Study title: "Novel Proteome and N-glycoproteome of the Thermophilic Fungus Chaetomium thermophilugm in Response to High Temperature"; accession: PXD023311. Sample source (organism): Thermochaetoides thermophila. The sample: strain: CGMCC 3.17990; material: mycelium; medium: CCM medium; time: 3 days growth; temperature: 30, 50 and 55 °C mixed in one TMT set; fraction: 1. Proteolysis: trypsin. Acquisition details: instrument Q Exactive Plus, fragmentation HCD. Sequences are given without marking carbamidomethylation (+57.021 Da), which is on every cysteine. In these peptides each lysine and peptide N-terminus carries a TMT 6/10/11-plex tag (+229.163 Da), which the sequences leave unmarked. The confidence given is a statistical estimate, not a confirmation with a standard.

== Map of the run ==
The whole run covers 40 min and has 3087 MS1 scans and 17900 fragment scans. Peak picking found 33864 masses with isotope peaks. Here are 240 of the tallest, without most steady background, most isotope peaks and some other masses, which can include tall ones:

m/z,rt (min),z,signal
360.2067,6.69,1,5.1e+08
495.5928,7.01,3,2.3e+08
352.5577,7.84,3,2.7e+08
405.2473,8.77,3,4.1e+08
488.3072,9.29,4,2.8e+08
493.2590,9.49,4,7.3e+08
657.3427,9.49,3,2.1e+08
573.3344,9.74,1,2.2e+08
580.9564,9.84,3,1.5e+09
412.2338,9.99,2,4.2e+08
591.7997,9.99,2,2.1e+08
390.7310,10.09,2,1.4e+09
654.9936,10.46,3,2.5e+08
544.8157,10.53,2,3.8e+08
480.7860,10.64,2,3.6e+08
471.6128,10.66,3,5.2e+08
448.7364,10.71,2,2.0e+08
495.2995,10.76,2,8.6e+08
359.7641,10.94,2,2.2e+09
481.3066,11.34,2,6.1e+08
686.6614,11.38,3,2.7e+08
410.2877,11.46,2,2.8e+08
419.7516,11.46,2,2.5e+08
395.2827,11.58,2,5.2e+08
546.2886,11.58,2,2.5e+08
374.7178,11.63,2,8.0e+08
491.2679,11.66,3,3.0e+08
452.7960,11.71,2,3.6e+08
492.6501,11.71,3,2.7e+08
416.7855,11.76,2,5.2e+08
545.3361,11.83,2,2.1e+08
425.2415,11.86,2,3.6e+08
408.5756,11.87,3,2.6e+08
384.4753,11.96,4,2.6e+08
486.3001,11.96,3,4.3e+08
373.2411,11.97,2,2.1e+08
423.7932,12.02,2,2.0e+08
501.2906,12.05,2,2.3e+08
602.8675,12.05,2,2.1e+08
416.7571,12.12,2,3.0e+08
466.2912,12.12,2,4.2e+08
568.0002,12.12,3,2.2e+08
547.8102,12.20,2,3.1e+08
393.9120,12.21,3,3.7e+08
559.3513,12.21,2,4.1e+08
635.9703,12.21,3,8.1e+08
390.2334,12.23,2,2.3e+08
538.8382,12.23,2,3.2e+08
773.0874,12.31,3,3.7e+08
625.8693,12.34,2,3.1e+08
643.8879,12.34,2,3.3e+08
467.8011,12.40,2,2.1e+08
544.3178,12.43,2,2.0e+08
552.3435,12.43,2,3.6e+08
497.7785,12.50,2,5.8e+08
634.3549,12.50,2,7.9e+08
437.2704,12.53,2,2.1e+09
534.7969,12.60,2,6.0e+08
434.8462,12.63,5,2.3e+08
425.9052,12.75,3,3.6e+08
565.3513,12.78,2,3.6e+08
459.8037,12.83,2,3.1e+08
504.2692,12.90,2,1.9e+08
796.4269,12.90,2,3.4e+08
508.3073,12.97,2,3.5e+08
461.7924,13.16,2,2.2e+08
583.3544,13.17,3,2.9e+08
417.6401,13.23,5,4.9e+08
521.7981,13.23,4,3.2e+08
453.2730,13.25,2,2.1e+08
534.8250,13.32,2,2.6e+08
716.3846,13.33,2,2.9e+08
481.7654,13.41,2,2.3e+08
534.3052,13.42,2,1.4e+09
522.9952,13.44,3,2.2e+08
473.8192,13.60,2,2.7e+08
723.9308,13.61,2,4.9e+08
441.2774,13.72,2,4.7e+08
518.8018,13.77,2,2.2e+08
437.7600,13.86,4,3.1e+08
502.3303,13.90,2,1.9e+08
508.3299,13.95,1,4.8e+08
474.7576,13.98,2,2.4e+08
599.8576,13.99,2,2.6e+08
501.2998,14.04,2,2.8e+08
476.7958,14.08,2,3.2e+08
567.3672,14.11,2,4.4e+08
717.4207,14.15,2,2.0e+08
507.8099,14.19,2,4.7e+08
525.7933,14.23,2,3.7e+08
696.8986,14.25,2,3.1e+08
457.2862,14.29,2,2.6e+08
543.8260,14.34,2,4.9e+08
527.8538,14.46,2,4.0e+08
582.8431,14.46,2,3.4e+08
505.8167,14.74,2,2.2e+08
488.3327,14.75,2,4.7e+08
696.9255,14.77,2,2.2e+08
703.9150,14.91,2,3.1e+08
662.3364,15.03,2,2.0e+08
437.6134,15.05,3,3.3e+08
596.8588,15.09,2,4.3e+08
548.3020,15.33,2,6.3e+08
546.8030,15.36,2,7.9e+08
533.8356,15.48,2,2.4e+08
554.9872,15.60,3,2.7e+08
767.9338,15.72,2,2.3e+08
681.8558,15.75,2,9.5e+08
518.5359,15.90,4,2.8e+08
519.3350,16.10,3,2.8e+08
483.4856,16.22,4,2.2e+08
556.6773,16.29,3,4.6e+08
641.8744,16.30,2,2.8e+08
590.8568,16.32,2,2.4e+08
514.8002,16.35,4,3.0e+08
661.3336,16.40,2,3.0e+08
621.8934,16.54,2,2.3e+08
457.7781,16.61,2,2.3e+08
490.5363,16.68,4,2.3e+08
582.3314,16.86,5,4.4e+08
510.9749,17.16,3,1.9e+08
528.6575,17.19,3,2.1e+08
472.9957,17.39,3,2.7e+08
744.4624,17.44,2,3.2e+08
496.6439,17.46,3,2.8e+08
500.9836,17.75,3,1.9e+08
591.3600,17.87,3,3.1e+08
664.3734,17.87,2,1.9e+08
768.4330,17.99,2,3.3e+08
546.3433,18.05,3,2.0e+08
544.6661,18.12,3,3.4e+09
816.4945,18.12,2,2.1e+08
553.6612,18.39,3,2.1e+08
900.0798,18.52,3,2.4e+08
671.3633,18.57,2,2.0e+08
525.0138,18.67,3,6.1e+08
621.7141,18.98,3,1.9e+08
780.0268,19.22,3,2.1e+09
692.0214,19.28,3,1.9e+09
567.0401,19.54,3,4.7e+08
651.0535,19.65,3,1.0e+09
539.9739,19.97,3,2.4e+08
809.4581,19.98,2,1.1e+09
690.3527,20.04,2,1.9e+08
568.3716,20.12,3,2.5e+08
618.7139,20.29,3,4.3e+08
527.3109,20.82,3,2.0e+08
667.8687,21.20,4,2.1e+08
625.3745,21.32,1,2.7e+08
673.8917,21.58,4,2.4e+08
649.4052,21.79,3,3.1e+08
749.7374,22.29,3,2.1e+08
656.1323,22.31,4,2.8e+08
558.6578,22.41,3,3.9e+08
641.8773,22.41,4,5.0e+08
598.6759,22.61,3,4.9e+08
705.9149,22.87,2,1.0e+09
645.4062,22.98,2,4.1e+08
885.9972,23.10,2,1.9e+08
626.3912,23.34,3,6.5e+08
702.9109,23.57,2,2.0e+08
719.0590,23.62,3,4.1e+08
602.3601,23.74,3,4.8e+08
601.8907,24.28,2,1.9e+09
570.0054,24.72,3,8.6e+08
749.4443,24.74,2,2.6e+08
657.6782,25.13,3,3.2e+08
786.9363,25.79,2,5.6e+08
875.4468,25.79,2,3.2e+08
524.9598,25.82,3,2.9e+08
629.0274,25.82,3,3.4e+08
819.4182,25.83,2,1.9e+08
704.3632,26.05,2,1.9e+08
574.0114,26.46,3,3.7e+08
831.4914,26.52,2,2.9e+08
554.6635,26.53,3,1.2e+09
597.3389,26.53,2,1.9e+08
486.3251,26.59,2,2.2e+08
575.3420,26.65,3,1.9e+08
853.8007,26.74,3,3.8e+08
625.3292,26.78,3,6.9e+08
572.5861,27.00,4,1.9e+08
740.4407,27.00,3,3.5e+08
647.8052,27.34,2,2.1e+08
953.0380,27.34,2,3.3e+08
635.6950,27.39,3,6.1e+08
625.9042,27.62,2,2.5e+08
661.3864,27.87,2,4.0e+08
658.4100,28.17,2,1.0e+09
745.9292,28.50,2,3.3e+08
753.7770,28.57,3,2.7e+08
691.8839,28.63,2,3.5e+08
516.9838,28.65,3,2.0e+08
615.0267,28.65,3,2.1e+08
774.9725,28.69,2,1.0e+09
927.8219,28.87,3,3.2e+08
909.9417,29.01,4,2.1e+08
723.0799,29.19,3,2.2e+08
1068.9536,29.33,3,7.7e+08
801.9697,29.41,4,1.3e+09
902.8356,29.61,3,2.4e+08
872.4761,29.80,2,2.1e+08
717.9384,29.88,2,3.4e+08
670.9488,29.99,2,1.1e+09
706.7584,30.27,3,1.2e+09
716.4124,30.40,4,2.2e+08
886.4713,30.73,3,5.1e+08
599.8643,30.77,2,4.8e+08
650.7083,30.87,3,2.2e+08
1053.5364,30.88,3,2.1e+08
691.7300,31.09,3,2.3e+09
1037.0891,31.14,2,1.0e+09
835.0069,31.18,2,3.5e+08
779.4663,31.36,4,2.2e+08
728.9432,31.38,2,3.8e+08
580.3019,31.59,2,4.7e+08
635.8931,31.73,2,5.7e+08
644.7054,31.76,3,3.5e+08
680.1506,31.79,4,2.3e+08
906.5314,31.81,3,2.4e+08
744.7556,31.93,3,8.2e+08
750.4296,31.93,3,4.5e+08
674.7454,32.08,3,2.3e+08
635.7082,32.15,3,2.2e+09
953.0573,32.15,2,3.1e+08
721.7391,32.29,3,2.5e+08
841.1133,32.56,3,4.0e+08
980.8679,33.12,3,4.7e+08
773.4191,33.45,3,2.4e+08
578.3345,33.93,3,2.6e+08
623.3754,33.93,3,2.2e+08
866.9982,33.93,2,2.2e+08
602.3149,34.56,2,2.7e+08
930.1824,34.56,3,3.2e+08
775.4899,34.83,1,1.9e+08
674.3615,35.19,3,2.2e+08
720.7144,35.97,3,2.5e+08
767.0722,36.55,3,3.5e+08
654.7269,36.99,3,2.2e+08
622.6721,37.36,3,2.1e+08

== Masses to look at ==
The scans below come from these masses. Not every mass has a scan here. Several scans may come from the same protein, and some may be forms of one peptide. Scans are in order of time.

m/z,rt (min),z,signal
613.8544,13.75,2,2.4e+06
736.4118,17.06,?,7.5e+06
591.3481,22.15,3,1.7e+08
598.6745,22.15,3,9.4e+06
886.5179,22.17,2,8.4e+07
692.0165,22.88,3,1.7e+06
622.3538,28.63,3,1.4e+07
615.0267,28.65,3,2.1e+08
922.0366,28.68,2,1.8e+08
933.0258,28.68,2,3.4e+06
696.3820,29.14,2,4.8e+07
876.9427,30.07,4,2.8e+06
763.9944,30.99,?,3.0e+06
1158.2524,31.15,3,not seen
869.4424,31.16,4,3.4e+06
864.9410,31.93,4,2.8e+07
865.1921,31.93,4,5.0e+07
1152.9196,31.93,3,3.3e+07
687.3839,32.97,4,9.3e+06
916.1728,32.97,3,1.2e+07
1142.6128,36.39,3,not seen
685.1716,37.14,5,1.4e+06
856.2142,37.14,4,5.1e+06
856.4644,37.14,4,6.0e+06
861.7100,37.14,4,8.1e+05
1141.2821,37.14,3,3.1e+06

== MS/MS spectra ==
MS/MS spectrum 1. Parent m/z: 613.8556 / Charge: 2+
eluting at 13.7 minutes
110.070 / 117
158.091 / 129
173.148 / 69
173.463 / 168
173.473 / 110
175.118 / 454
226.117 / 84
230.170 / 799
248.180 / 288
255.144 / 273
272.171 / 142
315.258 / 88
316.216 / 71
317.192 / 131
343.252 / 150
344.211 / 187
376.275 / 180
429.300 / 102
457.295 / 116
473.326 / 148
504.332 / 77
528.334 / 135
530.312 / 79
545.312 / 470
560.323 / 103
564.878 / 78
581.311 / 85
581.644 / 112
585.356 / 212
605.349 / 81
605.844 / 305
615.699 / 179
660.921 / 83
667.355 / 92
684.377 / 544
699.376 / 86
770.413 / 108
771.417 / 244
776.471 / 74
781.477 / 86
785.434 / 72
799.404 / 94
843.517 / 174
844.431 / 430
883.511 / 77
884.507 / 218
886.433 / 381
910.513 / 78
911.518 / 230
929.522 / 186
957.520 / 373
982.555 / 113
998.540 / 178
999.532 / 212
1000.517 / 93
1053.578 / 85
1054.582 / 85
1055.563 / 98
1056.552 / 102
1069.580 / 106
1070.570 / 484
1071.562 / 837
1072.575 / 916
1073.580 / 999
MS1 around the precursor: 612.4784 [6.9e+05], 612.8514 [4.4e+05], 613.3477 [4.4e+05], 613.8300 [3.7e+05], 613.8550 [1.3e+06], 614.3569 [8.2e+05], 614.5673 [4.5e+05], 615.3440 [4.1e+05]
Ion assignments: [(175.118, "y1"), (317.192, "y3"), (545.312, "y5"), (699.376, "y7"), (770.413, "y8"), (883.511, "y9"), (344.211, "b1"), (457.295, "b2"), (528.334, "b3"), (585.356, "b4"), (781.477, "b6"), (910.513, "b7"), (158.091, "y1-NH3"), (316.216, "a1"), (429.300, "a2"), (605.349, "parent-NH3++"), (230.170, "tag ion")]
Likeliest peptide: NIAGPVEAAR (confidence 0.99)
Protein: DUF2423 domain-containing protein (CTHT_0070290, G0SHK0, Chaetomium thermophilum)

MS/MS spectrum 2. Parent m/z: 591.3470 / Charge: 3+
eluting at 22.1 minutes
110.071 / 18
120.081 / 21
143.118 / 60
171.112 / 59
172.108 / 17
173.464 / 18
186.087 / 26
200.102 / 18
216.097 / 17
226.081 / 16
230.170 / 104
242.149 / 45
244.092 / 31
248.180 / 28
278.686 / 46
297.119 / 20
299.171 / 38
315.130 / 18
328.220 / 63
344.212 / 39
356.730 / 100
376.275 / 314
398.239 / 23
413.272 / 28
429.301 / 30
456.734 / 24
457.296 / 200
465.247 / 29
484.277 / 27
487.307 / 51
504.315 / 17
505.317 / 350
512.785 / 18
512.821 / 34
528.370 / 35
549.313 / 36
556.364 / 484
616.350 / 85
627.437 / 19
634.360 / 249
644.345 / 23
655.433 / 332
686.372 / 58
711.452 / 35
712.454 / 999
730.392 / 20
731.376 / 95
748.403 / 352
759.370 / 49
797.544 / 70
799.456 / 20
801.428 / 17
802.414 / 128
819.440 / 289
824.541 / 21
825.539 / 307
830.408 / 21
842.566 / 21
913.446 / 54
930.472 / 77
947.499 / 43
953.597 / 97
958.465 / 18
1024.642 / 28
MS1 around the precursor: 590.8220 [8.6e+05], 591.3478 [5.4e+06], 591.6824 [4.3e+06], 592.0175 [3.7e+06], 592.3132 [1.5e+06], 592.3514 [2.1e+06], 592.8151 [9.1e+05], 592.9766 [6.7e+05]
Ion assignments: [(376.275, "y1"), (505.317, "y2"), (634.360, "y3"), (748.403, "y4"), (819.440, "y5"), (947.499, "y6"), (344.212, "b1"), (457.296, "b2"), (556.364, "b3"), (655.433, "b4"), (712.454, "b5"), (825.539, "b6"), (953.597, "b7"), (1024.642, "b8"), (487.307, "y2-H2O"), (616.350, "y3-H2O"), (730.392, "y4-H2O"), (731.376, "y4-NH3"), (801.428, "y5-H2O"), (802.414, "y5-NH3"), (930.472, "y6-NH3"), (465.247, "y6-H2O++"), (429.301, "a2"), (528.370, "a3"), (627.437, "a4"), (797.544, "a6"), (143.118, "internal GL-CO"), (171.112, "internal GL"), (172.108, "internal QA-CO"), (186.087, "internal AN"), (200.102, "internal QA"), (216.097, "internal NE-CO"), (226.081, "internal NE-H2O"), (242.149, "internal LQ"), (244.092, "internal NE"), (297.119, "internal ANE-H2O"), (299.171, "internal GLQ"), (315.130, "internal ANE"), (398.239, "internal VGLQ"), (230.170, "tag ion")]
Likeliest peptide: NLVVGLQANEEK (confidence 0.99)
Protein: fumarate hydratase (CTHT_0012530, G0S168, Chaetomium thermophilum)

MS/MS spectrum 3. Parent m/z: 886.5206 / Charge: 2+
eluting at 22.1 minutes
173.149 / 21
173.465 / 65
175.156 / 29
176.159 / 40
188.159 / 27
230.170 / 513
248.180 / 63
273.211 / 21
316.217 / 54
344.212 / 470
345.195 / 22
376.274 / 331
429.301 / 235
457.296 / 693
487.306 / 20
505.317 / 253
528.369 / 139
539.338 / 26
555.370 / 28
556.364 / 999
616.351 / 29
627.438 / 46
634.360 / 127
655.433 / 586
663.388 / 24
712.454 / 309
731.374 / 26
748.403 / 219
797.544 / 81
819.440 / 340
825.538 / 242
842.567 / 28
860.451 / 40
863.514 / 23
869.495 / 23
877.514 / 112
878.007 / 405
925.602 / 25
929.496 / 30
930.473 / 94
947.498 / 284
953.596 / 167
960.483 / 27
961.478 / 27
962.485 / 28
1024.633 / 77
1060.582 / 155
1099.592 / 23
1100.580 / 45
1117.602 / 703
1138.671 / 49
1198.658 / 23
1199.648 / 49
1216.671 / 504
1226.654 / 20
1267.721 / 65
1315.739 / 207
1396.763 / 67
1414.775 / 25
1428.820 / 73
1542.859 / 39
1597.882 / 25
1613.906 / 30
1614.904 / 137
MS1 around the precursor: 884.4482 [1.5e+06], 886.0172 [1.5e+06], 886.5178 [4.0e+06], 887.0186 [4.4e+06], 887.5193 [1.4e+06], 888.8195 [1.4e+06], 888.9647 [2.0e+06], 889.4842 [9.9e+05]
The same neutral mass as scan 2, at another charge and at about the same time. Recurring here: scan 2's b7, b8, y1, y2, y3, y4, y5 and y6.
Ion assignments: [(376.274, "y1"), (505.317, "y2"), (634.360, "y3"), (748.403, "y4"), (819.440, "y5"), (947.498, "y6"), (1060.582, "y7"), (1117.602, "y8"), (1216.671, "y9"), (1315.739, "y10"), (1428.820, "y11"), (344.212, "b1"), (457.296, "b2"), (556.364, "b3"), (655.433, "b4"), (712.454, "b5"), (825.538, "b6"), (953.596, "b7"), (1024.633, "b8"), (1138.671, "b9"), (1267.721, "b10"), (1396.763, "b11"), (487.306, "y2-H2O"), (616.351, "y3-H2O"), (731.374, "y4-NH3"), (929.496, "y6-H2O"), (930.473, "y6-NH3"), (1099.592, "y8-H2O"), (1100.580, "y8-NH3"), (1198.658, "y9-H2O"), (1199.648, "y9-NH3"), (539.338, "b3-NH3"), (316.217, "a1"), (429.301, "a2"), (528.369, "a3"), (627.438, "a4"), (797.544, "a6"), (925.602, "a7"), (877.514, "parent-H2O++"), (878.007, "parent-NH3++"), (230.170, "tag ion")]
Likeliest peptide: NLVVGLQANEEK (confidence 0.99)
Protein: fumarate hydratase (CTHT_0012530, G0S168, Chaetomium thermophilum)

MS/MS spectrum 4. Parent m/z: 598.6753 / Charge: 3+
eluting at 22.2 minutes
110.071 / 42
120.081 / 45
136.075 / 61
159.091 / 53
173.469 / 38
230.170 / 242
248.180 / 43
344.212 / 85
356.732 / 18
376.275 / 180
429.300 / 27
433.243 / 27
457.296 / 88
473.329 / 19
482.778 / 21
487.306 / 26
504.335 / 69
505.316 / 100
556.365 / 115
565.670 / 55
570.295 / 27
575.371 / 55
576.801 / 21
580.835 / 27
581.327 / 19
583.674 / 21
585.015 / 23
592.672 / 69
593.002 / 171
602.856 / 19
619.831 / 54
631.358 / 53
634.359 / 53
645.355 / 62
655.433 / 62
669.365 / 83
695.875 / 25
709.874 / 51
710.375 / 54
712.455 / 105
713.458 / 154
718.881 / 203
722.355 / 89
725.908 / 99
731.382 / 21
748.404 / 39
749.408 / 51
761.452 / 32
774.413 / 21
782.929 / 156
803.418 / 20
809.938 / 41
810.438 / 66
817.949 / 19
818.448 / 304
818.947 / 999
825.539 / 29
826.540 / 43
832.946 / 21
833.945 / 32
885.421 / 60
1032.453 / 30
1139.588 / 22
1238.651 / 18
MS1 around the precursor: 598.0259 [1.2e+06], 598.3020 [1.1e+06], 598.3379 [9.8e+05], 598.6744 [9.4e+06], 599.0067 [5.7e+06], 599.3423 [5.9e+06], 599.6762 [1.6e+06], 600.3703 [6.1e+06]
Ion assignments: none
Likeliest peptide: no reliable match

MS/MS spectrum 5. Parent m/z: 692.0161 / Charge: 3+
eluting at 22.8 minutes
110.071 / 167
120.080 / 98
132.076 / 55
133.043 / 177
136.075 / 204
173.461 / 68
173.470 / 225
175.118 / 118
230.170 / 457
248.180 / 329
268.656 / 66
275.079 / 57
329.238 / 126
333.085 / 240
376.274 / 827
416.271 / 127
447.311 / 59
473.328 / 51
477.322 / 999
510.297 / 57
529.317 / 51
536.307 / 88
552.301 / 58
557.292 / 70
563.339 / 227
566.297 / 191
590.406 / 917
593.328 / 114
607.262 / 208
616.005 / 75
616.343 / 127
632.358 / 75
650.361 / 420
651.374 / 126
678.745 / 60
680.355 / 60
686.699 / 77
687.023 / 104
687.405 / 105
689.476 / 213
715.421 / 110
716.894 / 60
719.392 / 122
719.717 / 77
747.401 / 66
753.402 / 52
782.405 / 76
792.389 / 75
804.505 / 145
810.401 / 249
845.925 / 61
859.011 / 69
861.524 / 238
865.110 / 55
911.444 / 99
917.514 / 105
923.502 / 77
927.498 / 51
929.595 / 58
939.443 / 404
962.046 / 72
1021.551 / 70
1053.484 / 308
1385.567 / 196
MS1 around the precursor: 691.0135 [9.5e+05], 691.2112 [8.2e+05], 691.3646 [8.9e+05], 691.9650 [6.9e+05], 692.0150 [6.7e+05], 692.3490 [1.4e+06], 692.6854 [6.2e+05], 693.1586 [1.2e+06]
Ion assignments: [(376.274, "y1"), (477.322, "y2"), (590.406, "y3"), (689.476, "y4"), (804.505, "y5"), (861.524, "y6"), (1021.551, "y7"), (329.238, "b1"), (416.271, "b2"), (563.339, "b3"), (810.401, "b5"), (939.443, "b6"), (1053.484, "b7"), (1385.567, "b10"), (632.358, "b4-H2O"), (792.389, "b5-H2O"), (782.405, "a5"), (911.444, "a6"), (275.079, "internal NC"), (333.085, "internal CGD"), (120.080, "F immonium"), (133.043, "C(cam) immonium"), (230.170, "tag ion")]
Likeliest peptide: VSFSCENCGDVLTK (confidence 0.99)
Protein: Zinc finger C2H2 LYAR-type domain-containing protein (CTHT_0056740, G0SCC6, Chaetomium thermophilum)

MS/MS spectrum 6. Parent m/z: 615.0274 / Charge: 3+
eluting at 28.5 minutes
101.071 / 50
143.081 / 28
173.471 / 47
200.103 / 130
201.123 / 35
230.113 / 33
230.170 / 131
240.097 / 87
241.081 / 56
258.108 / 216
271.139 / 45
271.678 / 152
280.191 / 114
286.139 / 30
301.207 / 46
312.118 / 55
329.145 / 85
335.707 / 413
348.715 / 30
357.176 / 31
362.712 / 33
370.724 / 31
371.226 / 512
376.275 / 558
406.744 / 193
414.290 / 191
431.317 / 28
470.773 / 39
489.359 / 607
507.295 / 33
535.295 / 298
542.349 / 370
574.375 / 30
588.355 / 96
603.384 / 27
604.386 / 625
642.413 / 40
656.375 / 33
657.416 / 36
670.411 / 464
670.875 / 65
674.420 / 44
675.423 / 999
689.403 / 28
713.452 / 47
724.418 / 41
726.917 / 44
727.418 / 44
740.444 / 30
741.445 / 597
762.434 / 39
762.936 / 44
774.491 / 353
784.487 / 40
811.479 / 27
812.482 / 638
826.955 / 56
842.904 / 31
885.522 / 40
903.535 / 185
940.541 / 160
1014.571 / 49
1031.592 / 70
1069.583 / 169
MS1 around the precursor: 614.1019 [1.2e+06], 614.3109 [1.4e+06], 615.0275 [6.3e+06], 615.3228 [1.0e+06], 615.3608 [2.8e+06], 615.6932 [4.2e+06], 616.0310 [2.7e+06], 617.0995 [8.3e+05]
Ion assignments: [(376.275, "y1"), (489.359, "y2"), (604.386, "y3"), (675.423, "y4"), (774.491, "y5"), (903.535, "y6"), (1031.592, "y7"), (301.207, "b1"), (414.290, "b2"), (542.349, "b3"), (670.411, "b4"), (741.445, "b5"), (812.482, "b6"), (940.541, "b7"), (1069.583, "b8"), (657.416, "y4-H2O"), (885.522, "y6-H2O"), (1014.571, "y7-NH3"), (507.295, "y7-H2O++"), (762.936, "y12-H2O++"), (724.418, "b5-NH3"), (642.413, "a4"), (713.452, "a5"), (784.487, "a6"), (143.081, "internal AA"), (200.103, "internal QA"), (230.113, "internal QE-CO"), (240.097, "internal QE-H2O"), (258.108, "internal QE"), (271.139, "internal QAA"), (286.139, "internal VAD"), (329.145, "internal AQE"), (357.176, "internal QEV"), (101.071, "Q immonium"), (230.170, "tag ion")]
Likeliest peptide: AIQQAAQEVADLK (confidence 0.99)
Protein: fumarate hydratase (CTHT_0012530, G0S168, Chaetomium thermophilum)

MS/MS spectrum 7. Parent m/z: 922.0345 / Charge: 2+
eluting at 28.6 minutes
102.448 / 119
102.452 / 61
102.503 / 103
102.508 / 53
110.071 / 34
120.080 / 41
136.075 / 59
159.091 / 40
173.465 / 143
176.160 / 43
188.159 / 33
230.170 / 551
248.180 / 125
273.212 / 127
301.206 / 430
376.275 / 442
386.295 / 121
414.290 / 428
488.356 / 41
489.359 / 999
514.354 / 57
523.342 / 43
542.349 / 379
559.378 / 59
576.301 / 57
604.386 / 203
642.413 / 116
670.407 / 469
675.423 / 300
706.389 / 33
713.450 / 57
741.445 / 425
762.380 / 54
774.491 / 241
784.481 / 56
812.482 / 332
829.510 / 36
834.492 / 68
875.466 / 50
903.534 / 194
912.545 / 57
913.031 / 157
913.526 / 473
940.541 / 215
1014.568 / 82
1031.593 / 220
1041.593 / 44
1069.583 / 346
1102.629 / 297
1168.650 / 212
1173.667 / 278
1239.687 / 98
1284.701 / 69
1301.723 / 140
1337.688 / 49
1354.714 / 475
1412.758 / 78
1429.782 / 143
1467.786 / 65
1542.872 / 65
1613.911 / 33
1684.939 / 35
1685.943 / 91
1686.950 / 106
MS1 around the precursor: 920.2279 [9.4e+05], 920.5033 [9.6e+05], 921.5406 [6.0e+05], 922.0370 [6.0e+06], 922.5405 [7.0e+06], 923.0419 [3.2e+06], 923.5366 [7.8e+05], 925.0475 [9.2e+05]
Same neutral mass as scan 6, at another charge and at about the same time. The peaks in common include scan 6's b8, y1, y2, y3, y4, y5, y6 and y7.
Ion assignments: [(376.275, "y1"), (489.359, "y2"), (604.386, "y3"), (675.423, "y4"), (774.491, "y5"), (903.534, "y6"), (1031.593, "y7"), (1102.629, "y8"), (1173.667, "y9"), (1301.723, "y10"), (1429.782, "y11"), (1542.872, "y12"), (301.206, "b1"), (414.290, "b2"), (542.349, "b3"), (670.407, "b4"), (741.445, "b5"), (812.482, "b6"), (940.541, "b7"), (1069.583, "b8"), (1168.650, "b9"), (1239.687, "b10"), (1354.714, "b11"), (1467.786, "b12"), (1014.568, "y7-NH3"), (1284.701, "y10-NH3"), (1412.758, "y11-NH3"), (706.389, "y11-H2O++"), (1337.688, "b11-NH3"), (273.212, "a1"), (386.295, "a2"), (514.354, "a3"), (642.413, "a4"), (713.450, "a5"), (912.545, "a7"), (1041.593, "a8"), (913.031, "parent-H2O++"), (913.526, "parent-NH3++"), (230.170, "tag ion")]
Likeliest peptide: AIQQAAQEVADLK (confidence 0.99)
Protein: fumarate hydratase (CTHT_0012530, G0S168, Chaetomium thermophilum)

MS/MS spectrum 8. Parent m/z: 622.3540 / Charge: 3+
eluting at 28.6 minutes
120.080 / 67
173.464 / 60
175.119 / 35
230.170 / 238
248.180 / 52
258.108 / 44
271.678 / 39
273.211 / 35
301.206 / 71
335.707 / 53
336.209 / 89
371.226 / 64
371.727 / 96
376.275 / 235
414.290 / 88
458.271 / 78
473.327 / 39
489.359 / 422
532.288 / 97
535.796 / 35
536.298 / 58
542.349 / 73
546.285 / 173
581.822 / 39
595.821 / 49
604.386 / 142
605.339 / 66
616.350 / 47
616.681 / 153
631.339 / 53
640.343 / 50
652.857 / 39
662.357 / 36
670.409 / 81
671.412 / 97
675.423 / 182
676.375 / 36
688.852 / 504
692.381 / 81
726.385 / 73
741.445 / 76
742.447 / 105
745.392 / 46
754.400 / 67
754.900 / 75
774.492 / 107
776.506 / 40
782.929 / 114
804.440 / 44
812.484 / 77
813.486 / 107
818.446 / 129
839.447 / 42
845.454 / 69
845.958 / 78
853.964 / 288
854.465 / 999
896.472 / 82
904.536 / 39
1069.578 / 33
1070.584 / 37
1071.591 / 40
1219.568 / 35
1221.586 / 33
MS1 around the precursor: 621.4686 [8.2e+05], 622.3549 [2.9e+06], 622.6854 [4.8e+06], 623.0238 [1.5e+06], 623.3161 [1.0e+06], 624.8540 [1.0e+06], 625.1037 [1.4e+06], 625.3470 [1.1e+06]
Compared with scan 6, this peptide measures about 21.98 Da heavier. The peaks in common include scan 6's b4, b5, b6, y1, y2, y3, y4 and y5.
Ion assignments: [(376.275, "y1"), (489.359, "y2"), (604.386, "y3"), (675.423, "y4"), (774.492, "y5"), (662.357, "y10++"), (726.385, "y11++"), (782.929, "y12++"), (301.206, "b1"), (414.290, "b2"), (542.349, "b3"), (670.409, "b4"), (741.445, "b5"), (812.484, "b6"), (273.211, "a1"), (616.350, "parent-H2O+++"), (616.681, "parent-NH3+++"), (230.170, "tag ion")]
Likeliest peptide: AIQQAAQEVADLK plus a sodium ion in place of a proton (+21.982 Da), site not determined (confidence 0.90)
Protein: fumarate hydratase (CTHT_0012530, G0S168, Chaetomium thermophilum)

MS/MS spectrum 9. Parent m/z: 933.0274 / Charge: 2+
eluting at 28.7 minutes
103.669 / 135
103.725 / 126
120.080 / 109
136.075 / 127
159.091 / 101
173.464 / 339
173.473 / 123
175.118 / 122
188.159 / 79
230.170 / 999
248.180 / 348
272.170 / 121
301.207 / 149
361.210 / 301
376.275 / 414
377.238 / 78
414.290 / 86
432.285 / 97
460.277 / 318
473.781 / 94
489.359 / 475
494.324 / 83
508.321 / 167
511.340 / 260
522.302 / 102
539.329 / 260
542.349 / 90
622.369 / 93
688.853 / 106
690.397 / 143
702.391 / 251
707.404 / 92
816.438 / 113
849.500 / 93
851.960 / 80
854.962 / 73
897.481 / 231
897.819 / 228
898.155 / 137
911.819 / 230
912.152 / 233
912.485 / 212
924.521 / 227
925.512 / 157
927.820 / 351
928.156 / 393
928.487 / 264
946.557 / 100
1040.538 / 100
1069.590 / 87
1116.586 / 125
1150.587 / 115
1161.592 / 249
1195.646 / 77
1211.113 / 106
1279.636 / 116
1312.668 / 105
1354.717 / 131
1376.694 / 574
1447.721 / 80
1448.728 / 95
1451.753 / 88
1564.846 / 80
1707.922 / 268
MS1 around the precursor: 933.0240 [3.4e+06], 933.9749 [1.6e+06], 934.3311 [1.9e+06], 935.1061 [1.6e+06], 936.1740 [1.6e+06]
The same neutral mass as scan 8, in a different charge state and at about the same time. Shared peaks include that scan's b1, b2, b3, y1 and y2.
Ion assignments: [(376.275, "y1"), (489.359, "y2"), (925.512, "y6"), (1195.646, "y9"), (1451.753, "y11"), (1564.846, "y12"), (301.207, "b1"), (414.290, "b2"), (542.349, "b3"), (1376.694, "b11"), (924.521, "parent-NH3++"), (230.170, "tag ion")]
Likeliest peptide: AIQQAAQEVADLK, carrying a sodium ion in place of a proton (+21.982 Da) at an undetermined site (confidence 0.90)
Protein: fumarate hydratase (CTHT_0012530, G0S168, Chaetomium thermophilum)

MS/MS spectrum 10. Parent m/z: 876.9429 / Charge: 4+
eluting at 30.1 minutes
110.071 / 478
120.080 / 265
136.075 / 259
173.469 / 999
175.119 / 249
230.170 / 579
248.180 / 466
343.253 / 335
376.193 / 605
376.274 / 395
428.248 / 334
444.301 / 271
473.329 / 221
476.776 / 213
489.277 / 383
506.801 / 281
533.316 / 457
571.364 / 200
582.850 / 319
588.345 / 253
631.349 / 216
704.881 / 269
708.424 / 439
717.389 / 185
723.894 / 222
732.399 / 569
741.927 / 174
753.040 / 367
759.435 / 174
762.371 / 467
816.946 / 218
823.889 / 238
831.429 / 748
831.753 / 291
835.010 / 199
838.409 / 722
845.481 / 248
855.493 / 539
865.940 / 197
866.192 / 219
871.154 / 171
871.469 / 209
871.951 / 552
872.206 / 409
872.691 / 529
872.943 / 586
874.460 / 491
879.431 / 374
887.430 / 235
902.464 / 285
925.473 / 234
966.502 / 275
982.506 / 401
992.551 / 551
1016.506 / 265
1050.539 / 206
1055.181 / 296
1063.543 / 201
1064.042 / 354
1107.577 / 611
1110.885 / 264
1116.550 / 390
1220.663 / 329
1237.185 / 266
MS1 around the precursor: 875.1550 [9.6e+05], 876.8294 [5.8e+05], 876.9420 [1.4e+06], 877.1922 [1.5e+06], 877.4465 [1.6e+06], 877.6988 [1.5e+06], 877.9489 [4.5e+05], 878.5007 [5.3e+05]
Ion assignments: [(175.119, "y1"), (376.193, "y3"), (489.277, "y4"), (588.345, "y5"), (717.389, "y6"), (831.429, "y7"), (902.464, "y8"), (1016.506, "y9"), (343.253, "b1"), (571.364, "b3"), (708.424, "b4"), (855.493, "b5"), (428.248, "b5++"), (476.776, "b6++"), (533.316, "b7++"), (582.850, "b8++"), (110.071, "H immonium"), (120.080, "F immonium"), (230.170, "tag ion")]
Likeliest peptide: LIDHFPLVVW(diox)QTGSGTQSNM(ox)NANEVISNR (confidence 0.75)
Protein: fumarate hydratase (CTHT_0012530, G0S168, Chaetomium thermophilum), if the peptide is right

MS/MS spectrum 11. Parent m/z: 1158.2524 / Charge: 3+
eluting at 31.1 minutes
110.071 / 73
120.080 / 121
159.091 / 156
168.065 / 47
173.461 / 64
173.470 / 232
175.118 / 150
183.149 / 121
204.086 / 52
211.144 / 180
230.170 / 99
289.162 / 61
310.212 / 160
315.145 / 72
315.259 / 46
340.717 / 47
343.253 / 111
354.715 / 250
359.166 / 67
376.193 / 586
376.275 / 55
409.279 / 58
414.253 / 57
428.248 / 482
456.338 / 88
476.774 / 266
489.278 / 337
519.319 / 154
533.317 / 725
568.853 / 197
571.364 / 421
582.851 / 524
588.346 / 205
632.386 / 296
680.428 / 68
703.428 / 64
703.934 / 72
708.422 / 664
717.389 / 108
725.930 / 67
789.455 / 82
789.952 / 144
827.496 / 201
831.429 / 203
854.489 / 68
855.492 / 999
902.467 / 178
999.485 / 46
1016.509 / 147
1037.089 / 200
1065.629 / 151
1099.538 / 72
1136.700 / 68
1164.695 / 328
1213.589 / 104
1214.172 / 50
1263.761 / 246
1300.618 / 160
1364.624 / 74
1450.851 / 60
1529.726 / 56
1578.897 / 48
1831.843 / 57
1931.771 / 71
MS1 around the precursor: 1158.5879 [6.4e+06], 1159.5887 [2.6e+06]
Ion assignments: [(175.118, "y1"), (289.162, "y2"), (376.193, "y3"), (489.278, "y4"), (588.346, "y5"), (717.389, "y6"), (831.429, "y7"), (902.467, "y8"), (1016.509, "y9"), (1364.624, "y12"), (343.253, "b1"), (456.338, "b2"), (571.364, "b3"), (708.422, "b4"), (354.715, "b4++"), (855.492, "b5"), (428.248, "b5++"), (476.774, "b6++"), (1065.629, "b7"), (533.317, "b7++"), (1164.695, "b8"), (582.851, "b8++"), (1263.761, "b9"), (632.386, "b9++"), (789.455, "b11++"), (359.166, "y3-NH3"), (999.485, "y9-NH3"), (1213.589, "y11-CH4SO"), (1529.726, "y14-CH4SO"), (1831.843, "y18-CH4SO"), (1300.618, "y24-H2O++"), (315.259, "a1"), (680.428, "a4"), (827.496, "a5"), (1136.700, "a8"), (183.149, "internal PL-CO"), (211.144, "internal PL"), (310.212, "internal PLV"), (315.145, "internal WQ"), (409.279, "internal PLVV"), (110.071, "H immonium"), (120.080, "F immonium"), (159.091, "W immonium"), (230.170, "tag ion"), (789.952, "b11++ 13C")]
Likeliest peptide: LIDHFPLVVWQTGSGTQSNM(ox)NANEVISNR (confidence 0.99)
Protein: fumarate hydratase (CTHT_0012530, G0S168, Chaetomium thermophilum)

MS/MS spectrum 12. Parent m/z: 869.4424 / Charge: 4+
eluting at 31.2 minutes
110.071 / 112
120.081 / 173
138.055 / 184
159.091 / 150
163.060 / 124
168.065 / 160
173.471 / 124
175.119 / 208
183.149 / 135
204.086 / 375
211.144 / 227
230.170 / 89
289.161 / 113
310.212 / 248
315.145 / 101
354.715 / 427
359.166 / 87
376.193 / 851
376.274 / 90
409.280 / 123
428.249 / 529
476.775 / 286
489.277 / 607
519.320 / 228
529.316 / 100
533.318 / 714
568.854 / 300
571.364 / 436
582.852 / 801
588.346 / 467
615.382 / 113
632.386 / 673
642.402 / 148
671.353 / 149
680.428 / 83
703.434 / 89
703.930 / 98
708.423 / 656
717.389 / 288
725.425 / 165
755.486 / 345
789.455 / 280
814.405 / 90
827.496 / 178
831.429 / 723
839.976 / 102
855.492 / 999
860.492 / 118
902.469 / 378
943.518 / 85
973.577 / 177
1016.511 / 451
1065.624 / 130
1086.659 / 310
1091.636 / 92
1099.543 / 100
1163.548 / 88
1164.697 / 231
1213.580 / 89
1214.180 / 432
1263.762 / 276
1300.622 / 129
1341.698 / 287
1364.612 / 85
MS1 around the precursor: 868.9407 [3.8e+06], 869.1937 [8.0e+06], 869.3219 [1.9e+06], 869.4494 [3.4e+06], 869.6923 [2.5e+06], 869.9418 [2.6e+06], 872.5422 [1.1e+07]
Ion assignments: [(175.119, "y1"), (289.161, "y2"), (376.193, "y3"), (489.277, "y4"), (588.346, "y5"), (717.389, "y6"), (831.429, "y7"), (902.469, "y8"), (1016.511, "y9"), (1163.548, "y10"), (1364.612, "y12"), (571.364, "b3"), (708.423, "b4"), (354.715, "b4++"), (855.492, "b5"), (428.249, "b5++"), (476.775, "b6++"), (1065.624, "b7"), (533.318, "b7++"), (1164.697, "b8"), (582.852, "b8++"), (1263.762, "b9"), (632.386, "b9++"), (725.425, "b10++"), (789.455, "b11++"), (839.976, "b12++"), (359.166, "y3-NH3"), (814.405, "y7-NH3"), (1099.543, "y10-CH4SO"), (1300.622, "y24-H2O++"), (680.428, "a4"), (827.496, "a5"), (183.149, "internal PL-CO"), (211.144, "internal PL"), (310.212, "internal PLV"), (315.145, "internal WQ"), (409.280, "internal PLVV"), (110.071, "H immonium"), (120.081, "F immonium"), (159.091, "W immonium"), (230.170, "tag ion")]
Likeliest peptide: LIDHFPLVVWQTGSGTQSNM(ox)NANEVISNR via the M+2 peak (confidence 0.98)
Protein: fumarate hydratase (CTHT_0012530, G0S168, Chaetomium thermophilum)

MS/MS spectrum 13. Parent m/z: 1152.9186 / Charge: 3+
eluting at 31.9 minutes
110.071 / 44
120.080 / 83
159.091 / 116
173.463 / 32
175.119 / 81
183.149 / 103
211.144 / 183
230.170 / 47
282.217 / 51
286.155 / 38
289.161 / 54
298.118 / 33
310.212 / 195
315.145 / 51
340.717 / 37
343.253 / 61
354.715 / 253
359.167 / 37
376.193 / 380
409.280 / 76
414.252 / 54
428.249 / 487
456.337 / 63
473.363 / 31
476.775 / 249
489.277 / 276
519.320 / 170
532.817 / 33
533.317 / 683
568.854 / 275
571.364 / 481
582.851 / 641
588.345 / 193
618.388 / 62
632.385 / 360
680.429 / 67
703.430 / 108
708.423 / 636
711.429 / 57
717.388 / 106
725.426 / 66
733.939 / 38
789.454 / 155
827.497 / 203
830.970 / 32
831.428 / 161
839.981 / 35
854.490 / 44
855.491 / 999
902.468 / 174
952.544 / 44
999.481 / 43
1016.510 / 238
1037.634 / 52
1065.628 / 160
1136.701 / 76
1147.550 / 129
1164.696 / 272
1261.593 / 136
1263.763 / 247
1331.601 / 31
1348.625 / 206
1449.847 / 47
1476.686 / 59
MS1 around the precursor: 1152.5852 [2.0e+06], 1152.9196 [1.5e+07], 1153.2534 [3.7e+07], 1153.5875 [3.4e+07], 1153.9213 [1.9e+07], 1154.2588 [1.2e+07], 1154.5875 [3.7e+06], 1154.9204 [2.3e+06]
Against scan 11, the neutral mass is about 16.00 Da lighter. The peaks in common include scan 11's y2, y3, y4, y5, y6, y7, y8 and y9. Moved by the same mass: that scan's y12 to 1348.625.
Ion assignments: [(175.119, "y1"), (289.161, "y2"), (376.193, "y3"), (489.277, "y4"), (588.345, "y5"), (717.388, "y6"), (831.428, "y7"), (902.468, "y8"), (1016.510, "y9"), (1147.550, "y10"), (1261.593, "y11"), (1348.625, "y12"), (1476.686, "y13"), (343.253, "b1"), (456.337, "b2"), (571.364, "b3"), (708.423, "b4"), (354.715, "b4++"), (855.491, "b5"), (428.249, "b5++"), (952.544, "b6"), (476.775, "b6++"), (1065.628, "b7"), (533.317, "b7++"), (1164.696, "b8"), (582.851, "b8++"), (1263.763, "b9"), (632.385, "b9++"), (1449.847, "b10"), (725.426, "b10++"), (789.454, "b11++"), (839.981, "b12++"), (359.167, "y3-NH3"), (999.481, "y9-NH3"), (1331.601, "y12-NH3"), (830.970, "b12-H2O++"), (680.429, "a4"), (827.497, "a5"), (1037.634, "a7"), (1136.701, "a8"), (183.149, "internal PL-CO"), (211.144, "internal PL"), (286.155, "internal VW"), (310.212, "internal PLV"), (315.145, "internal WQ"), (409.280, "internal PLVV"), (110.071, "H immonium"), (120.080, "F immonium"), (159.091, "W immonium"), (230.170, "tag ion")]
Likeliest peptide: LIDHFPLVVWQTGSGTQSNMNANEVISNR (confidence 0.99)
Protein: fumarate hydratase (CTHT_0012530, G0S168, Chaetomium thermophilum)

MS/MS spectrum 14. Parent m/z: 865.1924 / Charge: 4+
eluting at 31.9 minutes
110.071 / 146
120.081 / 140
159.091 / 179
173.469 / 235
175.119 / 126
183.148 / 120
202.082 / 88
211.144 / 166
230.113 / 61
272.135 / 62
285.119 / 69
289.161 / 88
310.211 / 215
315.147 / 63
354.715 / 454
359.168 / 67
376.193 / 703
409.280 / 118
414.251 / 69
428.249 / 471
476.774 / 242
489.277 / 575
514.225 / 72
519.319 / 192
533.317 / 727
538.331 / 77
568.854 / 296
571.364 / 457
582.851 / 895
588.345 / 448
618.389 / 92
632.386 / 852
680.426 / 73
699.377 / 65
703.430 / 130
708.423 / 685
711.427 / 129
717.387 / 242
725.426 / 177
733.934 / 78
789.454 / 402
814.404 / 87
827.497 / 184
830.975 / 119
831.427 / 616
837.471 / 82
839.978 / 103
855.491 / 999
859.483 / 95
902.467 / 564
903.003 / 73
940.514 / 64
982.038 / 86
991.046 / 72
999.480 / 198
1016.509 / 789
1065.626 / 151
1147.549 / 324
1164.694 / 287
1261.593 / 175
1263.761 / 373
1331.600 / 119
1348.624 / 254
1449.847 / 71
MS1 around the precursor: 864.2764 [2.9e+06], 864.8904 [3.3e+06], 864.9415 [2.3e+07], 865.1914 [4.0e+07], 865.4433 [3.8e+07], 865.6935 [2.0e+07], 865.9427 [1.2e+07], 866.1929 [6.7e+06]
Ion assignments: [(175.119, "y1"), (289.161, "y2"), (376.193, "y3"), (489.277, "y4"), (588.345, "y5"), (717.387, "y6"), (831.427, "y7"), (902.467, "y8"), (1016.509, "y9"), (1147.549, "y10"), (1261.593, "y11"), (1348.624, "y12"), (571.364, "b3"), (708.423, "b4"), (354.715, "b4++"), (855.491, "b5"), (428.249, "b5++"), (476.774, "b6++"), (1065.626, "b7"), (533.317, "b7++"), (1164.694, "b8"), (582.851, "b8++"), (1263.761, "b9"), (632.386, "b9++"), (1449.847, "b10"), (725.426, "b10++"), (789.454, "b11++"), (839.978, "b12++"), (940.514, "b15++"), (991.046, "b16++"), (272.135, "y2-NH3"), (359.168, "y3-NH3"), (699.377, "y6-H2O"), (814.404, "y7-NH3"), (999.480, "y9-NH3"), (1331.600, "y12-NH3"), (830.975, "b12-H2O++"), (859.483, "b13-H2O++"), (903.003, "b14-H2O++"), (982.038, "b16-H2O++"), (680.426, "a4"), (827.497, "a5"), (183.148, "internal PL-CO"), (202.082, "internal SN"), (211.144, "internal PL"), (230.113, "internal QT"), (310.211, "internal PLV"), (315.147, "internal WQ"), (409.280, "internal PLVV"), (110.071, "H immonium"), (120.081, "F immonium"), (159.091, "W immonium")]
Likeliest peptide: LIDHFPLVVWQTGSGTQSNMNANEVISNR via the M+1 peak (confidence 0.98)
Protein: fumarate hydratase (CTHT_0012530, G0S168, Chaetomium thermophilum)

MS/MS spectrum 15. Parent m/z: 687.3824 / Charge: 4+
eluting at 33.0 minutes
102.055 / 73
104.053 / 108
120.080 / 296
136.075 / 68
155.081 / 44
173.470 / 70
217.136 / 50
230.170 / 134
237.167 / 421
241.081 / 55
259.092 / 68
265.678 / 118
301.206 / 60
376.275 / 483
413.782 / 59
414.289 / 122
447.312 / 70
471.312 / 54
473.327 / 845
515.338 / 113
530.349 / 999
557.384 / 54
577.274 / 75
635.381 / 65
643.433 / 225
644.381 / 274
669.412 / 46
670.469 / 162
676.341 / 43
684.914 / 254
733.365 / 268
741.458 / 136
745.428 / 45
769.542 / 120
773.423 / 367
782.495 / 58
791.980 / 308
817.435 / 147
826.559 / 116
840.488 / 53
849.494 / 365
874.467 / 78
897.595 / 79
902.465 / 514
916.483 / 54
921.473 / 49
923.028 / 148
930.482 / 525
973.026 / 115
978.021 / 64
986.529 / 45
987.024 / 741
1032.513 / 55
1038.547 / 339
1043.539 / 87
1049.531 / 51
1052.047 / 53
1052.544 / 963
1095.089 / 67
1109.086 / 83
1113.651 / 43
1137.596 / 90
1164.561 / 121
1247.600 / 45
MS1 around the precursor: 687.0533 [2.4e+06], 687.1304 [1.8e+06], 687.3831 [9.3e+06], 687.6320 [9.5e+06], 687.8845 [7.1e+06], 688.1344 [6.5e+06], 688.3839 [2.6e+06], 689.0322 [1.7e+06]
Ion assignments: [(376.275, "y1"), (473.327, "y2"), (237.167, "y2++"), (530.349, "y3"), (265.678, "y3++"), (643.433, "y4"), (1113.651, "y8"), (635.381, "y9++"), (684.914, "y10++"), (741.458, "y11++"), (791.980, "y12++"), (849.494, "y13++"), (923.028, "y14++"), (301.206, "b1"), (414.289, "b2"), (515.338, "b3"), (644.381, "b4"), (773.423, "b5"), (902.465, "b6"), (1049.531, "b7"), (1164.561, "b8"), (817.435, "b12++"), (930.482, "b14++"), (987.024, "b15++"), (1052.544, "b16++"), (1109.086, "b17++"), (1137.596, "b18++"), (840.488, "y13-H2O++"), (1247.600, "b9-H2O"), (921.473, "b14-H2O++"), (978.021, "b15-H2O++"), (1043.539, "b16-H2O++"), (745.428, "a5"), (874.467, "a6"), (155.081, "internal GP"), (241.081, "internal EE-H2O"), (259.092, "internal EE"), (102.055, "E immonium"), (104.053, "M immonium"), (120.080, "F immonium"), (230.170, "tag ion")]
Likeliest peptide: ALTEEEFDTLVRPELMIGPK (confidence 0.99)
Protein: fumarate hydratase (CTHT_0012530, G0S168, Chaetomium thermophilum)

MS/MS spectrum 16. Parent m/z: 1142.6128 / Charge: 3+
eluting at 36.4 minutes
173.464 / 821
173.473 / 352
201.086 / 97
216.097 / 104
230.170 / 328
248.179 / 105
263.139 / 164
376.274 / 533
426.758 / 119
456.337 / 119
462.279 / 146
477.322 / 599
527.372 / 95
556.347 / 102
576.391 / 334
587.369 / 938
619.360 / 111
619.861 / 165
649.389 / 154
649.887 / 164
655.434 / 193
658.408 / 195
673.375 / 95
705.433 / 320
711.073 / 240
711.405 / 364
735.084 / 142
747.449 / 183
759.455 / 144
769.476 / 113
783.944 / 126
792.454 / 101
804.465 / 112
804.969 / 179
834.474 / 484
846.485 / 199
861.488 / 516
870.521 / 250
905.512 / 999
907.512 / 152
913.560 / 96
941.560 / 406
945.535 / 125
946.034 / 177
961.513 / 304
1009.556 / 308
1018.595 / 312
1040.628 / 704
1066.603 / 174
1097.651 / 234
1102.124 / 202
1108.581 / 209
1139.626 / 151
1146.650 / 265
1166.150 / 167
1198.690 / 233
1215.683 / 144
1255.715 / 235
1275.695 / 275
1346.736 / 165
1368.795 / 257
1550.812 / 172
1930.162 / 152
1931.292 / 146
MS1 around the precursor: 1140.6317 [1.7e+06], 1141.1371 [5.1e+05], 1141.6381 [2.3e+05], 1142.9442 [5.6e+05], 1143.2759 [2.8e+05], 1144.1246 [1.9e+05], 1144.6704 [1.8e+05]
Ion assignments: [(376.274, "y1"), (477.322, "y2"), (576.391, "y3"), (705.433, "y4"), (834.474, "y5"), (905.512, "y6"), (1018.595, "y7"), (1146.650, "y8"), (1275.695, "y9"), (1346.736, "y10"), (1550.812, "y12"), (456.337, "b2"), (527.372, "b3"), (655.434, "b4"), (769.476, "b6"), (870.521, "b7"), (941.560, "b8"), (1040.628, "b9"), (1097.651, "b10"), (1198.690, "b11"), (1255.715, "b12"), (1368.795, "b13"), (913.560, "a8"), (201.086, "internal AE"), (216.097, "internal NT"), (230.170, "tag ion")]
Likeliest peptide: LLAQGGTAVGTGINTYEGFAEQIAEEVTK (confidence 0.99)
Protein: fumarate hydratase (CTHT_0012530, G0S168, Chaetomium thermophilum)

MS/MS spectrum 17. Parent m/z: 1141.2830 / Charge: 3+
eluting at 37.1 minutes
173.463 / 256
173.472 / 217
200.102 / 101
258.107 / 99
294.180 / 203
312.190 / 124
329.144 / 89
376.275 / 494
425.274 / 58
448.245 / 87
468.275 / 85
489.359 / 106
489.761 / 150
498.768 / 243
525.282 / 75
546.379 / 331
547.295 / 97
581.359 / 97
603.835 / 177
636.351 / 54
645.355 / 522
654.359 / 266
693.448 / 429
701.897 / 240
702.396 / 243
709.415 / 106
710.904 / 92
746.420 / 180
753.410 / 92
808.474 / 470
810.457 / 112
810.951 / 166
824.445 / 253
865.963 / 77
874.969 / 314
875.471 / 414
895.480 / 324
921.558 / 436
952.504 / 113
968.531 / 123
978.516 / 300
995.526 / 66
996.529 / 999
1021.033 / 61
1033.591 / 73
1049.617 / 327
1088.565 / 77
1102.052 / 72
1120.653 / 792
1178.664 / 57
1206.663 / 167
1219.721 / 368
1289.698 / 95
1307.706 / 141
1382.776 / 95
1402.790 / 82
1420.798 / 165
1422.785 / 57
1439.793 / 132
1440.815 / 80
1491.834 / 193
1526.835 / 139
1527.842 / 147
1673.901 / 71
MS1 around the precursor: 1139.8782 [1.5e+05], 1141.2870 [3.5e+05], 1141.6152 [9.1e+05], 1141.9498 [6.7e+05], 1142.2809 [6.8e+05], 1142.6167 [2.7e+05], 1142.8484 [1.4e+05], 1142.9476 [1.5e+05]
Ion assignments: [(376.275, "y1"), (489.359, "y2"), (546.379, "y3"), (693.448, "y4"), (808.474, "y5"), (921.558, "y6"), (1049.617, "y7"), (1120.653, "y8"), (1219.721, "y9"), (1382.776, "y10"), (1439.793, "y11"), (1526.835, "y12"), (1673.901, "y13"), (468.275, "b2"), (581.359, "b3"), (709.415, "b4"), (824.445, "b5"), (895.480, "b6"), (448.245, "b6++"), (996.529, "b7"), (498.768, "b7++"), (547.295, "b8++"), (1206.663, "b9"), (603.835, "b9++"), (1307.706, "b10"), (654.359, "b10++"), (1420.798, "b11"), (710.904, "b11++"), (1491.834, "b12"), (746.420, "b12++"), (874.969, "b14++"), (1102.052, "b18++"), (1422.785, "y11-NH3"), (978.516, "b7-H2O"), (489.761, "b7-H2O++"), (1289.698, "b10-H2O"), (645.355, "b10-H2O++"), (1402.790, "b11-H2O"), (701.897, "b11-H2O++"), (865.963, "b14-H2O++"), (968.531, "a7"), (1178.664, "a9"), (200.102, "internal AQ"), (258.107, "internal QE"), (294.180, "internal TPL-H2O"), (312.190, "internal TPL"), (329.144, "internal AQE"), (425.274, "internal PLTL"), (702.396, "b11-H2O++ 13C"), (875.471, "b14++ 13C"), (1527.842, "y12 13C")]
Likeliest peptide: THLQDATPLTLAQEFSGYVAQLDFGIK (confidence 0.99)
Protein: fumarate hydratase (CTHT_0012530, G0S168, Chaetomium thermophilum)

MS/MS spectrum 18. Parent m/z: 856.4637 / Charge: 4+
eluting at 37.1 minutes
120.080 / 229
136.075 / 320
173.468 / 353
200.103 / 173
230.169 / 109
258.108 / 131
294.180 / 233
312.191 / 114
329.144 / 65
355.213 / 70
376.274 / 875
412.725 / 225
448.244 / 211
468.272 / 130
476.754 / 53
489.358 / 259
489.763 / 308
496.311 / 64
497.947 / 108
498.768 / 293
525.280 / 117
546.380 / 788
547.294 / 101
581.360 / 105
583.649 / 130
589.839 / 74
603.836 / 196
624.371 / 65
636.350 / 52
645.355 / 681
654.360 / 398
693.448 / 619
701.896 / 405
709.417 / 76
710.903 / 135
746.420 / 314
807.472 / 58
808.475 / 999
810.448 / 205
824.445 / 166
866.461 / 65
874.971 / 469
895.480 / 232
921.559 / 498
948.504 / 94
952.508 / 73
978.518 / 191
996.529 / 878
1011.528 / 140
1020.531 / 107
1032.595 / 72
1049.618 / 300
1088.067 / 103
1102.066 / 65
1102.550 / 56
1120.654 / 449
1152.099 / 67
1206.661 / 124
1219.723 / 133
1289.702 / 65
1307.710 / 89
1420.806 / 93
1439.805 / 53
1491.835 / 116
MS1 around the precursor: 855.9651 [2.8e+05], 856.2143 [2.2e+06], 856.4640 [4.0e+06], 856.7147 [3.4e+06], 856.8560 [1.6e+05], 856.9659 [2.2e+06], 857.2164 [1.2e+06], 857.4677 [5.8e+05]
Ion assignments: [(376.274, "y1"), (489.358, "y2"), (546.380, "y3"), (693.448, "y4"), (808.475, "y5"), (921.559, "y6"), (1049.618, "y7"), (1120.654, "y8"), (1219.723, "y9"), (1439.805, "y11"), (468.272, "b2"), (581.360, "b3"), (709.417, "b4"), (355.213, "b4++"), (824.445, "b5"), (412.725, "b5++"), (895.480, "b6"), (448.244, "b6++"), (996.529, "b7"), (498.768, "b7++"), (547.294, "b8++"), (1206.661, "b9"), (603.836, "b9++"), (1307.710, "b10"), (654.360, "b10++"), (1420.806, "b11"), (710.903, "b11++"), (1491.835, "b12"), (746.420, "b12++"), (810.448, "b13++"), (874.971, "b14++"), (948.504, "b15++"), (1020.531, "b17++"), (1102.066, "b18++"), (1032.595, "y7-NH3"), (978.518, "b7-H2O"), (489.763, "b7-H2O++"), (1289.702, "b10-H2O"), (645.355, "b10-H2O++"), (701.896, "b11-H2O++"), (866.461, "b14-NH3++"), (1011.528, "b17-H2O++"), (200.103, "internal AQ"), (258.108, "internal QE"), (294.180, "internal TPL-H2O"), (312.191, "internal TPL"), (329.144, "internal AQE"), (496.311, "internal PLTLA"), (624.371, "internal PLTLAQ"), (120.080, "F immonium"), (136.075, "Y immonium"), (230.169, "tag ion")]
Likeliest peptide: THLQDATPLTLAQEFSGYVAQLDFGIK via the M+1 peak (confidence 0.99)
Protein: fumarate hydratase (CTHT_0012530, G0S168, Chaetomium thermophilum)

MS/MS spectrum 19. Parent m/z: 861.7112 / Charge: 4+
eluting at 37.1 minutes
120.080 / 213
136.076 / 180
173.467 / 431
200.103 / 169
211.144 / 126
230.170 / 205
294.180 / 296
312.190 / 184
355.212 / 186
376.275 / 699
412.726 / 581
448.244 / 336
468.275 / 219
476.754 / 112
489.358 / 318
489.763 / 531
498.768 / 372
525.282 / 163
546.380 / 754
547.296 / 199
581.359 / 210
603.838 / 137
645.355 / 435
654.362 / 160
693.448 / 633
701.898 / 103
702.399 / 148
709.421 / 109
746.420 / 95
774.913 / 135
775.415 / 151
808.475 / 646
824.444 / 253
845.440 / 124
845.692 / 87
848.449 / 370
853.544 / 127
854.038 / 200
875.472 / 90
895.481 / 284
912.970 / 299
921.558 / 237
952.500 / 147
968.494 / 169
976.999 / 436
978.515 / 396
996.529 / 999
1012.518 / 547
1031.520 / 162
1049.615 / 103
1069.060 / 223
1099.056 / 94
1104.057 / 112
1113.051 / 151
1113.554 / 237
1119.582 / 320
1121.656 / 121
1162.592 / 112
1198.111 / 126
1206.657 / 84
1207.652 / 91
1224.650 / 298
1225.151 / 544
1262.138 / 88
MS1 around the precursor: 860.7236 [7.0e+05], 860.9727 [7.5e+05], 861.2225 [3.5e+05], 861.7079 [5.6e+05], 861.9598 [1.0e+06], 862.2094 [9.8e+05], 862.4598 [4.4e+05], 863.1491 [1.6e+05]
Ion assignments: none
Likeliest peptide: not identified

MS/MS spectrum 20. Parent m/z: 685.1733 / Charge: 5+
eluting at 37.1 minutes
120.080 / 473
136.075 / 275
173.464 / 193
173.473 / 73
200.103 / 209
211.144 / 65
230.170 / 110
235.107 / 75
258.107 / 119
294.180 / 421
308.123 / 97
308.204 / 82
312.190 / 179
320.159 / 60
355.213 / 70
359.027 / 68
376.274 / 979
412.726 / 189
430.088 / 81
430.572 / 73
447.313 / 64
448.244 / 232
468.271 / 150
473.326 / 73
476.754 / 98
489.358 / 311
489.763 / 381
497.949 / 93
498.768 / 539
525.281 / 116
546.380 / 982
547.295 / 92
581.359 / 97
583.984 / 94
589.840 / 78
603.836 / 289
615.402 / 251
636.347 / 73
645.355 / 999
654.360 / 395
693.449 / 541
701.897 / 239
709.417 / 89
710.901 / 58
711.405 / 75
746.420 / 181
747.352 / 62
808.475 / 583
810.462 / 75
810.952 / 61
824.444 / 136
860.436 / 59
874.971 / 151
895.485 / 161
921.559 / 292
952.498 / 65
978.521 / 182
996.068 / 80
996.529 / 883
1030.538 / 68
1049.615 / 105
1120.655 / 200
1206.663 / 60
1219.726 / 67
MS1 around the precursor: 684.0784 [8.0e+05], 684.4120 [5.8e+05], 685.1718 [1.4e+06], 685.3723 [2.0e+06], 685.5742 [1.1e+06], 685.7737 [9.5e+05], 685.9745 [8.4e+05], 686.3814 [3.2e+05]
The same neutral mass as scan 17, in a different charge state and at about the same time. The peaks in common include scan 17's y2, y3, y4, y5, y6, y7, y8 and y9.
Ion assignments: [(376.274, "y1"), (489.358, "y2"), (546.380, "y3"), (693.449, "y4"), (808.475, "y5"), (921.559, "y6"), (1049.615, "y7"), (1120.655, "y8"), (1219.726, "y9"), (468.271, "b2"), (581.359, "b3"), (709.417, "b4"), (355.213, "b4++"), (824.444, "b5"), (412.726, "b5++"), (895.485, "b6"), (448.244, "b6++"), (996.529, "b7"), (498.768, "b7++"), (547.295, "b8++"), (1206.663, "b9"), (603.836, "b9++"), (654.360, "b10++"), (710.901, "b11++"), (746.420, "b12++"), (874.971, "b14++"), (711.405, "y11-H2O++"), (978.521, "b7-H2O"), (489.763, "b7-H2O++"), (645.355, "b10-H2O++"), (701.897, "b11-H2O++"), (200.103, "internal AQ"), (211.144, "internal PL"), (235.107, "internal FS"), (258.107, "internal QE"), (294.180, "internal TPL-H2O"), (308.123, "internal SGY"), (312.190, "internal TPL"), (320.159, "internal GYV"), (120.080, "F immonium"), (136.075, "Y immonium"), (230.170, "tag ion")]
Likeliest peptide: THLQDATPLTLAQEFSGYVAQLDFGIK (confidence 0.99)
Protein: fumarate hydratase (CTHT_0012530, G0S168, Chaetomium thermophilum)

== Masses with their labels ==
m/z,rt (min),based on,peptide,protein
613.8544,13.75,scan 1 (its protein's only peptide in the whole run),NIAGPVEAAR,DUF2423 domain-containing protein (G0SHK0) (rests on one peptide)
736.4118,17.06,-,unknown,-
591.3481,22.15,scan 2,NLVVGLQANEEK,fumarate hydratase (G0S168)
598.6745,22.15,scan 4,unknown,-
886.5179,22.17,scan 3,NLVVGLQANEEK,fumarate hydratase (G0S168)
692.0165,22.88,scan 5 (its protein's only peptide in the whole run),VSFSCENCGDVLTK,Zinc finger C2H2 LYAR-type domain-containing protein (G0SCC6) (rests on one peptide)
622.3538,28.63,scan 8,"AIQQAAQEVADLK, carrying a sodium ion in place of a proton (+21.982 Da) at an undetermined site",fumarate hydratase (G0S168)
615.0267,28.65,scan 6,AIQQAAQEVADLK,fumarate hydratase (G0S168)
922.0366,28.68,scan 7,AIQQAAQEVADLK,fumarate hydratase (G0S168)
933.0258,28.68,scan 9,"AIQQAAQEVADLK plus a sodium ion in place of a proton (+21.982 Da), site not determined",fumarate hydratase (G0S168)
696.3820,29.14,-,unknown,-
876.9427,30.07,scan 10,LIDHFPLVVW(diox)QTGSGTQSNM(ox)NANEVISNR (uncertain),"fumarate hydratase (G0S168), if the peptide is right"
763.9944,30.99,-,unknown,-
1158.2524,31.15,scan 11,LIDHFPLVVWQTGSGTQSNM(ox)NANEVISNR,fumarate hydratase (G0S168)
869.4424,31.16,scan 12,LIDHFPLVVWQTGSGTQSNM(ox)NANEVISNR via the M+2 peak,fumarate hydratase (G0S168)
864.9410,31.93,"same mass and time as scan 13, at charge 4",LIDHFPLVVWQTGSGTQSNMNANEVISNR,fumarate hydratase (G0S168)
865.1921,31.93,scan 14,LIDHFPLVVWQTGSGTQSNMNANEVISNR via the M+1 peak,fumarate hydratase (G0S168)
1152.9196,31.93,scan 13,LIDHFPLVVWQTGSGTQSNMNANEVISNR,fumarate hydratase (G0S168)
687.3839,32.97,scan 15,ALTEEEFDTLVRPELMIGPK,fumarate hydratase (G0S168)
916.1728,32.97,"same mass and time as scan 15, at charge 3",ALTEEEFDTLVRPELMIGPK,fumarate hydratase (G0S168)
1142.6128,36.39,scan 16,LLAQGGTAVGTGINTYEGFAEQIAEEVTK,fumarate hydratase (G0S168)
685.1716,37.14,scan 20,THLQDATPLTLAQEFSGYVAQLDFGIK,fumarate hydratase (G0S168)
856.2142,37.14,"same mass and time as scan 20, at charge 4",THLQDATPLTLAQEFSGYVAQLDFGIK,fumarate hydratase (G0S168)
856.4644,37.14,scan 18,THLQDATPLTLAQEFSGYVAQLDFGIK via the M+1 peak,fumarate hydratase (G0S168)
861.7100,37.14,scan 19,unknown,-
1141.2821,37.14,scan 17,THLQDATPLTLAQEFSGYVAQLDFGIK,fumarate hydratase (G0S168)

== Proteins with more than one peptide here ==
- Scans 2, 3, 6, 7, 8, 9, 11, 12, 13, 14, 15, 16, 17, 18 and 20: 6 peptides of fumarate hydratase (CTHT_0012530, G0S168, Chaetomium thermophilum). These scans cover residues 147-188, 264-290, 301-329, 463-474 and 521-540 of its 544 residues. Scan 10 may belong here too.